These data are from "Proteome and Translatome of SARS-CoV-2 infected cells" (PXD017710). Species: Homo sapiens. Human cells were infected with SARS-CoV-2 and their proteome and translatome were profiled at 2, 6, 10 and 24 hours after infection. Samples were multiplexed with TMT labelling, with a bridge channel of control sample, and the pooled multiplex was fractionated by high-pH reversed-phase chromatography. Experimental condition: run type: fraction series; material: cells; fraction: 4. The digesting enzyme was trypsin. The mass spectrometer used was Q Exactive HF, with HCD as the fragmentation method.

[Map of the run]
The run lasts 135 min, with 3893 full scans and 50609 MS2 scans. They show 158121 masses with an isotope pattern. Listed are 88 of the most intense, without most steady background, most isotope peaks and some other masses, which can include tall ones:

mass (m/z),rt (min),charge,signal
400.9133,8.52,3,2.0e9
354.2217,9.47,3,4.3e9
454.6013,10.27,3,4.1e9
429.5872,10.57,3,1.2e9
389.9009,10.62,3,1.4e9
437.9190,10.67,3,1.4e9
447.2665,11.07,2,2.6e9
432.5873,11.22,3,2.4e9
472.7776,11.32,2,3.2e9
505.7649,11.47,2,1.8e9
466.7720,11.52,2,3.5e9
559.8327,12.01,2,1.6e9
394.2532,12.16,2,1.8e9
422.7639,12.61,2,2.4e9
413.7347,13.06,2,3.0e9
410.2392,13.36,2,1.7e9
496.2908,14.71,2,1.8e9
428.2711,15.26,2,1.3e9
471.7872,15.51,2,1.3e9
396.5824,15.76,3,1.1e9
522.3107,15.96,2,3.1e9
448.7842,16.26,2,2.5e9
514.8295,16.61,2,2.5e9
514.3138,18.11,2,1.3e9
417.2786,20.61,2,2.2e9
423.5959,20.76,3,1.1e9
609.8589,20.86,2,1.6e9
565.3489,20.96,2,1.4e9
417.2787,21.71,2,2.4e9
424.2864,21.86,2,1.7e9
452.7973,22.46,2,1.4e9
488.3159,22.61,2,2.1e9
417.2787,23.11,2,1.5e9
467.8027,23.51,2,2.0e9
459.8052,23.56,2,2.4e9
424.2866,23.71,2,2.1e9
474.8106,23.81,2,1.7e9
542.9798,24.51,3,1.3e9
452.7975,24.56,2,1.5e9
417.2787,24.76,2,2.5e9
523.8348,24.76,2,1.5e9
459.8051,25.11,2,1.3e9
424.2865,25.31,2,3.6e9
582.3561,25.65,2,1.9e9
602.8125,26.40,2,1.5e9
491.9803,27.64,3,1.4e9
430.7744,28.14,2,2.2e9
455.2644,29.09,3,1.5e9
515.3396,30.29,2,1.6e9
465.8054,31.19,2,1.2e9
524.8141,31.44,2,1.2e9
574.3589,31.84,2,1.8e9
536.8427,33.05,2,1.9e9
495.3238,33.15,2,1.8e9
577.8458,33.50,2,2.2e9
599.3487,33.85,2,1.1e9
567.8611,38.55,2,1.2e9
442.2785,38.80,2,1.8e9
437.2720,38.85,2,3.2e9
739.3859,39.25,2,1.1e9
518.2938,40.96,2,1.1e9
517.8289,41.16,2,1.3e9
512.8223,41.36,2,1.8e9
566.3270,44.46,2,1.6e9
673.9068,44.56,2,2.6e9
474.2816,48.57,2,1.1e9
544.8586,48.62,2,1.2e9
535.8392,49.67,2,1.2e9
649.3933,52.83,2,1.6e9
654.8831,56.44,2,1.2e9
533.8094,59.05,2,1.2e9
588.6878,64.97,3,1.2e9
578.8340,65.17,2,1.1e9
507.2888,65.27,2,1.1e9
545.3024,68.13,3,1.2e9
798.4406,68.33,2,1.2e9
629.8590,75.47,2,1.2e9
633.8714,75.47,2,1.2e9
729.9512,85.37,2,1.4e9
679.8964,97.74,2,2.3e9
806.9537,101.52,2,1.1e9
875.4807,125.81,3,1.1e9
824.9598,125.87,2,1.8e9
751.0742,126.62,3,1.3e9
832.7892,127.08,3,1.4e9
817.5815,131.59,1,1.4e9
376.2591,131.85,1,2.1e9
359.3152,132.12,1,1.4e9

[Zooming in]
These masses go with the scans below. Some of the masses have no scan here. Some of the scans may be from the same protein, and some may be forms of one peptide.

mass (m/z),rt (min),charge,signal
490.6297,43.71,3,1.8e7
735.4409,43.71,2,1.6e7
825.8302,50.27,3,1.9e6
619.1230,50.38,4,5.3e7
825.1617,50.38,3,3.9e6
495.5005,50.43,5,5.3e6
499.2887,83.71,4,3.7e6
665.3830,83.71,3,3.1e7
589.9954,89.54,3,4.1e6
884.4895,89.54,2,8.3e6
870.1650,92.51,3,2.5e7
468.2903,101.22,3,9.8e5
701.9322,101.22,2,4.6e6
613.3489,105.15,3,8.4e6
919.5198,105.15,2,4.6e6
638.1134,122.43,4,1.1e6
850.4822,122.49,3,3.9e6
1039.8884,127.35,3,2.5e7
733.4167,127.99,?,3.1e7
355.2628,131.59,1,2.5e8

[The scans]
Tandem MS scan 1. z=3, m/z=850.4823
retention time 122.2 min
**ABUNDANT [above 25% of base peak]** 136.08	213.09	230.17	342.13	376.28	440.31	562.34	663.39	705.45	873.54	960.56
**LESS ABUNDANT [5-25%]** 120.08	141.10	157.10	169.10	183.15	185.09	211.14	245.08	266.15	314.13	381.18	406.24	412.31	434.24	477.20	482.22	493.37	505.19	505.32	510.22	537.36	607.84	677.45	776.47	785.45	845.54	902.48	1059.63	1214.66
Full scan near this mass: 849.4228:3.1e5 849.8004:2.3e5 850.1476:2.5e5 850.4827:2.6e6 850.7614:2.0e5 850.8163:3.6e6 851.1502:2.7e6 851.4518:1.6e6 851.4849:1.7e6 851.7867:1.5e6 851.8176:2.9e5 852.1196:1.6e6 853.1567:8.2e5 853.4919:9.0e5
Peptide: [TMT6plex]-PLPPAPAPDEYLVSPITGEK[TMT6plex], probability 99%
Labelled peaks:
136.08	Imm-Y
141.10	internal PA-28
157.10	internal SP-28
169.10	internal PA
183.15	internal LP-28
185.09	internal SP
211.14	internal LP
213.09	internal PD
230.17	whole tag
245.08	internal DE
266.15	internal PPA
342.13	internal PDE
376.28	y1
381.18	internal PAPD
412.31	a2
434.24	internal PPAPA
440.31	b2
505.19	internal PDEY
505.32	y2
510.22	internal PAPDE
537.36	b3
562.34	y3
663.39	y4
677.45	a5
705.45	b5
776.47	y5
845.54	a7
873.54	b7
960.56	y7
1059.63	y8
1214.66	b10

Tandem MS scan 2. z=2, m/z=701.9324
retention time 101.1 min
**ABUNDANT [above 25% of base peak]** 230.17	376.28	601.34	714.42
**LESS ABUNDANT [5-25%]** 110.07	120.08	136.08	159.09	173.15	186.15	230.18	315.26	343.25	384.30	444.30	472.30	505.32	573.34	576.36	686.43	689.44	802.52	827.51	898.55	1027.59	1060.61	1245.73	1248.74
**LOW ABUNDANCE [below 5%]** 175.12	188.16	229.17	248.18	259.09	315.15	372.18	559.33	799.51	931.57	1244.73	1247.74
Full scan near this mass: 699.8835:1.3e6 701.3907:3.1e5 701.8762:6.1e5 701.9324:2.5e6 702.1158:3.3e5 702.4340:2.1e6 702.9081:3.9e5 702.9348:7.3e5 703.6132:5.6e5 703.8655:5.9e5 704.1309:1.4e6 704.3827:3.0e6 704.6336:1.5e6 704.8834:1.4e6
Peptide: [TMT6plex]-IEELLAEK[TMT6plex], probability 99%
Labelled peaks:
230.17	whole tag
259.09	internal EE
315.26	a1
343.25	b1
372.18	internal EEL
376.28	y1
444.30	a2
472.30	b2
505.32	y2
559.33	y3-17
573.34	a3
576.36	y3
601.34	b3
686.43	a4
689.44	y4
714.42	b4
799.51	a5
802.52	y5
827.51	b5
898.55	b6
931.57	y6
1027.59	b7
1060.61	y7

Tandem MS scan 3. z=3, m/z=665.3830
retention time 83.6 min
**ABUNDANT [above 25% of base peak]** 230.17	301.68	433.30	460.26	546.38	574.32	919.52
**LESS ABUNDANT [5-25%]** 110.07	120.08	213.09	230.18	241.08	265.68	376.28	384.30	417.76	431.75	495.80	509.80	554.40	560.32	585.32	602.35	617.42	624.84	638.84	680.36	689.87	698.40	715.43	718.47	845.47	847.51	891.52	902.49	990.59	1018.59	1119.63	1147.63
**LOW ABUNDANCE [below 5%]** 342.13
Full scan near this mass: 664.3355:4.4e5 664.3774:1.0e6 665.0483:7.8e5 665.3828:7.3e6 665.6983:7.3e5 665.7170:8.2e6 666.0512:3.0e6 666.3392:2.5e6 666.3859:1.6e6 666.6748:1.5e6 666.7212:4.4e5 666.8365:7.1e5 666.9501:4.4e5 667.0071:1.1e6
Peptide: [TMT6plex]-RTDIFGVEETAIGK[TMT6plex], probability 99%
Labelled peaks:
120.08	Imm-F
230.17	whole tag
301.68	b3(2+)
376.28	y1
431.75	b5(2+)
433.30	y2
460.26	b6(2+)
509.80	b7(2+)
546.38	y3
574.32	b8(2+)
585.32	b3-17
602.35	b3
617.42	y4
638.84	b9(2+)
680.36	b10-18(2+)
698.40	b4-17
715.43	b4
718.47	y5
845.47	b5-17
847.51	y6
891.52	a6
902.49	b6-17
919.52	b6
990.59	a7
1018.59	b7
1119.63	a8
1147.63	b8

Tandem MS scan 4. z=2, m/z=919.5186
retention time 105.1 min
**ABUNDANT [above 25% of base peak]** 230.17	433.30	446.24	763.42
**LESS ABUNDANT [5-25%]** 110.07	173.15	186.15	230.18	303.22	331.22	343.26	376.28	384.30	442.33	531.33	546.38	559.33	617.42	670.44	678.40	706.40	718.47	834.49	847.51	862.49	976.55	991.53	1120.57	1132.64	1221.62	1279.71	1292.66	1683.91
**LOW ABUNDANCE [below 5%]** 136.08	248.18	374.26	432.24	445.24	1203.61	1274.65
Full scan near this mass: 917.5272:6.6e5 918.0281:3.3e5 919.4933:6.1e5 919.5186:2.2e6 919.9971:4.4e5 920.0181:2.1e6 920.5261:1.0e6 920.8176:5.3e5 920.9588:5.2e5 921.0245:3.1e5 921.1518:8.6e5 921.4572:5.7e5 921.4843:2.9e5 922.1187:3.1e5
Compared with scan 3, this peptide measures about 156.10 Da lighter. Shared peaks include that scan's y1, y2, y3, y4, y5 and y6. Shifted by that mass: scan 3's b3 to 446.24 (b2 here), b4 to 559.33 (b3 here), b6 to 763.42 (b5 here), b7 to 862.49 (b6 here), b8 to 991.53 (b7 here).
Peptide: [TMT6plex]-TDIFGVEETAIGK[TMT6plex], probability 99%
Labelled peaks:
230.17	whole tag
303.22	a1
331.22	b1
376.28	y1
433.30	y2
446.24	b2
531.33	a3
546.38	y3
559.33	b3
617.42	y4
678.40	a4
706.40	b4
718.47	y5
763.42	b5
834.49	a6
847.51	y6
862.49	b6
976.55	y7
991.53	b7
1120.57	b8
1132.64	y9
1203.61	b9-18
1221.62	b9
1274.65	b10-18
1279.71	y10
1292.66	b10

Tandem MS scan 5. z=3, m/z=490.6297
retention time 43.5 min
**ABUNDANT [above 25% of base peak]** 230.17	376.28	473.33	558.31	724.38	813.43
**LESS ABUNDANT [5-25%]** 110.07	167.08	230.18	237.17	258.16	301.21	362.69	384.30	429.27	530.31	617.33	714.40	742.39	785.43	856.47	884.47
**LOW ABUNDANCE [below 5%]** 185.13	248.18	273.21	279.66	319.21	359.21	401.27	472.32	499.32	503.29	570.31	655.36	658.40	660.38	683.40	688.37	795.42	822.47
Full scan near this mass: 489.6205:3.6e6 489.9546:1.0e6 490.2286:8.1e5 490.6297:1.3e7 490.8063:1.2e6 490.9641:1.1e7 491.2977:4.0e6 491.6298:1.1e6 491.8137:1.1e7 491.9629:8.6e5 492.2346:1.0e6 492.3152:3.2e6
Peptide: [TMT6plex]-AQEPSAAIPK[TMT6plex], probability 99%
Labelled peaks:
185.13	internal AI
230.17	whole tag
237.17	y2(2+)
273.21	a1
301.21	b1
376.28	y1
401.27	a2
429.27	b2
473.33	y2
530.31	a3
558.31	b3
655.36	b4
714.40	a5
724.38	b5-18
742.39	b5
785.43	a6
795.42	b6-18
813.43	b6
856.47	a7
884.47	b7

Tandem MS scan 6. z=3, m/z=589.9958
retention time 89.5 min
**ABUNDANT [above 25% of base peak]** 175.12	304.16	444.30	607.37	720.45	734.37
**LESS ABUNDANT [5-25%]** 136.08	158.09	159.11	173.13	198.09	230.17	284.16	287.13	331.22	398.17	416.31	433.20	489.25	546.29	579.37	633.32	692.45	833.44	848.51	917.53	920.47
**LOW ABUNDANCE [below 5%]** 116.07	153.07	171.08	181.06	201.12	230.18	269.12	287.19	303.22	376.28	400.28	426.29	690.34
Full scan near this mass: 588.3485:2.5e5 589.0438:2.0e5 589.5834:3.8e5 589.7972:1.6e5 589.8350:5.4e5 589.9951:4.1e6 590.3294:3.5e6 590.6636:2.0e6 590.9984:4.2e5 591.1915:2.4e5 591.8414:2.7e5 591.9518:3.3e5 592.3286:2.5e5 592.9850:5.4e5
Peptide: [TMT6plex]-TLYLQSVTSIEER, probability 99%
Labelled peaks:
136.08	Imm-Y
158.09	y1-17
173.13	internal VT-28
175.12	y1
201.12	internal VT
230.17	whole tag
287.13	y2-17
303.22	a1
304.16	y2
331.22	b1
416.31	a2
426.29	b2-18
433.20	y3
444.30	b2
546.29	y4
579.37	a3
607.37	b3
633.32	y5
692.45	a4
720.45	b4
734.37	y6
833.44	y7
848.51	b5
917.53	b6-18
920.47	y8

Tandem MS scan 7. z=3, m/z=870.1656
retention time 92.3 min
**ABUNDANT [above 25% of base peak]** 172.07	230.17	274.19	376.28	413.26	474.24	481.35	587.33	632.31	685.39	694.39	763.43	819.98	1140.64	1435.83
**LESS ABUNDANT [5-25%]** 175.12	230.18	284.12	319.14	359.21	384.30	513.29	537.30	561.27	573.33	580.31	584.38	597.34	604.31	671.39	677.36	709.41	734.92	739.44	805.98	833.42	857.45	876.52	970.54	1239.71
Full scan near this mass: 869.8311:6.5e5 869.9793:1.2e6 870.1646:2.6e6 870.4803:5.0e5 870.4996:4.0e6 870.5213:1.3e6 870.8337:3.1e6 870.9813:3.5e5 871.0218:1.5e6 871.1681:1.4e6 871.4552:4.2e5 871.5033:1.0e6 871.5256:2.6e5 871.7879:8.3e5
Peptide: [TMT6plex]-EDSAPSK[TMT6plex]PVVGIIYPPPEVR, probability 99%
Labelled peaks:
175.12	y1
230.17	whole tag
274.19	y2
359.21	b1
474.24	b2
561.27	b3
580.31	y5-17
587.33	b7(2+)
597.34	y5
604.31	a4
632.31	b4
677.36	y6-17
685.39	b9(2+)
694.39	y6
709.41	y13-18(2+)
734.92	b10(2+)
763.43	b11(2+)
819.98	b12(2+)
857.45	y7
876.52	b13(2+)
970.54	y8
1140.64	y10
1239.71	y11
1435.83	y13

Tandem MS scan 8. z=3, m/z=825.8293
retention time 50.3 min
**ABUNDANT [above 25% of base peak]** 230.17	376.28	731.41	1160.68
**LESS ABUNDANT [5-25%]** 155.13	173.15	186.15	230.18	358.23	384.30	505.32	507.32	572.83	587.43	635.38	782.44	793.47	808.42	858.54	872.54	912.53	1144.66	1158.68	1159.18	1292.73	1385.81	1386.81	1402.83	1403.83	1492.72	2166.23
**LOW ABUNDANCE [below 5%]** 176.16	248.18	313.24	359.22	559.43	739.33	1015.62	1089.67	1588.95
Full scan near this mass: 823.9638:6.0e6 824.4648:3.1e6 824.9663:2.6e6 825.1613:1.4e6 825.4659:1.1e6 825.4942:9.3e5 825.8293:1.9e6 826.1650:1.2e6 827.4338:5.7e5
Peptide: [TMT6plex]-K[TMT6plex]IGEEEIQK[TMT6plex]PEEK[TMT6plex] as its M+2 isotope, probability 98%
Labelled peaks:
230.17	whole tag
376.28	y1
505.32	y2
559.43	a1
572.83	b6(2+)
587.43	b1
731.41	y4
1015.62	b5
1144.66	b6
1385.81	b8
1386.81	b8 M+1

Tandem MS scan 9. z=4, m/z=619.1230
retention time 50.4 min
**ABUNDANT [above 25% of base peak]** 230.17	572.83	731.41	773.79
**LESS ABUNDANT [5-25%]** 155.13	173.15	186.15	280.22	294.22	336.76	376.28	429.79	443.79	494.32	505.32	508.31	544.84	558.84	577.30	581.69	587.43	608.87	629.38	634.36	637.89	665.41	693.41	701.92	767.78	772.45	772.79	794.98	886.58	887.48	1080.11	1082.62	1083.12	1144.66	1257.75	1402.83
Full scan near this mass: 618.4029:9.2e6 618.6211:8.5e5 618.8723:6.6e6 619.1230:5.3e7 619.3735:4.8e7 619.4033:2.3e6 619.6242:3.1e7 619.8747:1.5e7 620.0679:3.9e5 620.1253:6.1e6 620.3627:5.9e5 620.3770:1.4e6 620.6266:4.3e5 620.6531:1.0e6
Peptide: [TMT6plex]-K[TMT6plex]IGEEEIQK[TMT6plex]PEEK[TMT6plex], probability 99%
Labelled peaks:
230.17	whole tag
294.22	b1(2+)
376.28	y1
443.79	b4(2+)
505.32	y2
508.31	b5(2+)
544.84	y5(2+)
572.83	b6(2+)
581.69	b9(3+)
587.43	b1
608.87	y6(2+)
629.38	b7(2+)
634.36	y3
665.41	y7(2+)
693.41	b8(2+)
731.41	y4
886.58	b4
887.48	y11(2+)
1144.66	b6
1257.75	b7

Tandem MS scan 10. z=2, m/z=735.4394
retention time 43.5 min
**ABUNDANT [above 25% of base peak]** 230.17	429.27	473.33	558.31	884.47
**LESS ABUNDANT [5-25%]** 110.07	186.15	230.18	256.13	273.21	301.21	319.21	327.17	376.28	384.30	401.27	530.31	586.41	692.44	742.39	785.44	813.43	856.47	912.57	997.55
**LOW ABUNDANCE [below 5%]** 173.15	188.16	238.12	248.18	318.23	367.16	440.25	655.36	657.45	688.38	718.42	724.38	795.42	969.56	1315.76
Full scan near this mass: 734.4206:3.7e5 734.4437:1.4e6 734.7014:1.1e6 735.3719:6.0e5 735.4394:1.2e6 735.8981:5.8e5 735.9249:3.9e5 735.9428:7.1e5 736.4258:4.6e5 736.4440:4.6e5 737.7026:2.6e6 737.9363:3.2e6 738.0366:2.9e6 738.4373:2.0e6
Same neutral mass as scan 5, in a different charge state and at about the same time. The peaks in common include scan 5's b2, b3, b4, b5, b6, b7, y1 and y2.
Peptide: [TMT6plex]-AQEPSAAIPK[TMT6plex], probability 99%
Labelled peaks:
230.17	whole tag
238.12	internal PSA-18
256.13	internal PSA
273.21	a1
301.21	b1
327.17	internal PSAA
376.28	y1
401.27	a2
429.27	b2
440.25	internal PSAAI
473.33	y2
530.31	a3
558.31	b3
586.41	y3
655.36	b4
657.45	y4
724.38	b5-18
742.39	b5
785.44	a6
795.42	b6-18
813.43	b6
856.47	a7
884.47	b7
912.57	y7
969.56	a8
997.55	b8

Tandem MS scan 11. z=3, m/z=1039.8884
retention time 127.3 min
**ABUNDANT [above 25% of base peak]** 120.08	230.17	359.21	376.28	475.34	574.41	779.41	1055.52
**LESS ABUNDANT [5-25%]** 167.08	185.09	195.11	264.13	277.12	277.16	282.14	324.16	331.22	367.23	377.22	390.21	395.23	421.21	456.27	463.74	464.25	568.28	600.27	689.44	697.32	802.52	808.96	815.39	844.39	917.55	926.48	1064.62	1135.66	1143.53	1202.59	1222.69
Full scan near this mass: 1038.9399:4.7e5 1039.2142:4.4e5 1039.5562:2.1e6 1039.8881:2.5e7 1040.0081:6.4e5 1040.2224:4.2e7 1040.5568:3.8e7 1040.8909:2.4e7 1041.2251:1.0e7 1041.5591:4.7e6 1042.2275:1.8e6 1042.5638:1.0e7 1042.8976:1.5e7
Peptide: [TMT6plex]-EPPPEFEFIADPPSISAFDLDVVK[TMT6plex], probability 99%
Labelled peaks:
120.08	Imm-F
167.08	internal PS-18
185.09	internal PS
195.11	internal PP
230.17	whole tag
264.13	internal PPS-18
277.12	internal EF
282.14	internal PPS
324.16	internal PPE
331.22	a1
359.21	b1
376.28	y1
395.23	internal PPSI
421.21	internal PPPE
456.27	b2
475.34	y2
568.28	internal PPPEF
574.41	y3
600.27	internal PPEFE
689.44	y4
697.32	internal PPPEFE
779.41	b5
802.52	y5
808.96	y13(2+)
917.55	y6
926.48	b6
1055.52	b7
1064.62	y7
1135.66	y8
1202.59	b8
1222.69	y9

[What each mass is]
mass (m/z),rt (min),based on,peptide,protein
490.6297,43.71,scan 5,[TMT6plex]-AQEPSAAIPK[TMT6plex],SF3A1
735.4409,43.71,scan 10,[TMT6plex]-AQEPSAAIPK[TMT6plex],SF3A1
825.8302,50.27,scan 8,[TMT6plex]-K[TMT6plex]IGEEEIQK[TMT6plex]PEEK[TMT6plex] as its M+2 isotope,SF3A1
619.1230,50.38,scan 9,[TMT6plex]-K[TMT6plex]IGEEEIQK[TMT6plex]PEEK[TMT6plex],SF3A1
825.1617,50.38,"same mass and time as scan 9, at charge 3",[TMT6plex]-K[TMT6plex]IGEEEIQK[TMT6plex]PEEK[TMT6plex],SF3A1
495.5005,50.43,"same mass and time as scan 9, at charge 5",[TMT6plex]-K[TMT6plex]IGEEEIQK[TMT6plex]PEEK[TMT6plex],SF3A1
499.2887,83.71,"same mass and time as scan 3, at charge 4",[TMT6plex]-RTDIFGVEETAIGK[TMT6plex],SF3A1
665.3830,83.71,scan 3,[TMT6plex]-RTDIFGVEETAIGK[TMT6plex],SF3A1
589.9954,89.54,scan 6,[TMT6plex]-TLYLQSVTSIEER,UBA3
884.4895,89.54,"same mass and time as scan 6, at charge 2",[TMT6plex]-TLYLQSVTSIEER,UBA3
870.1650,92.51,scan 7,[TMT6plex]-EDSAPSK[TMT6plex]PVVGIIYPPPEVR,SF3A1
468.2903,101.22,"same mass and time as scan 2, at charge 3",[TMT6plex]-IEELLAEK[TMT6plex],UBA3
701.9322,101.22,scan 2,[TMT6plex]-IEELLAEK[TMT6plex],UBA3
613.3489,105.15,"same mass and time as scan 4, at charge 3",[TMT6plex]-TDIFGVEETAIGK[TMT6plex],SF3A1
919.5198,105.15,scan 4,[TMT6plex]-TDIFGVEETAIGK[TMT6plex],SF3A1
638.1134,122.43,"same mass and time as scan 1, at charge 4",[TMT6plex]-PLPPAPAPDEYLVSPITGEK[TMT6plex],SF3A1
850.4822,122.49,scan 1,[TMT6plex]-PLPPAPAPDEYLVSPITGEK[TMT6plex],SF3A1
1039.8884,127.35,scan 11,[TMT6plex]-EPPPEFEFIADPPSISAFDLDVVK[TMT6plex],SF3A1
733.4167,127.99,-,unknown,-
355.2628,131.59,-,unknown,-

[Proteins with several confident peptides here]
- Scans 1, 3, 4, 5, 7, 8, 9, 10 and 11: 7 peptides of Splicing factor 3A subunit 1 (SF3A1, Q15459). These scans cover residues 31-50, 106-115, 145-168, 400-419 and 473-499 of its 793 residues.
- Scans 2 and 6: 2 peptides of NEDD8-activating enzyme E1 catalytic subunit (UBA3, Q8TBC4). These scans cover residues 14-21 and 412-424 of its 463 residues.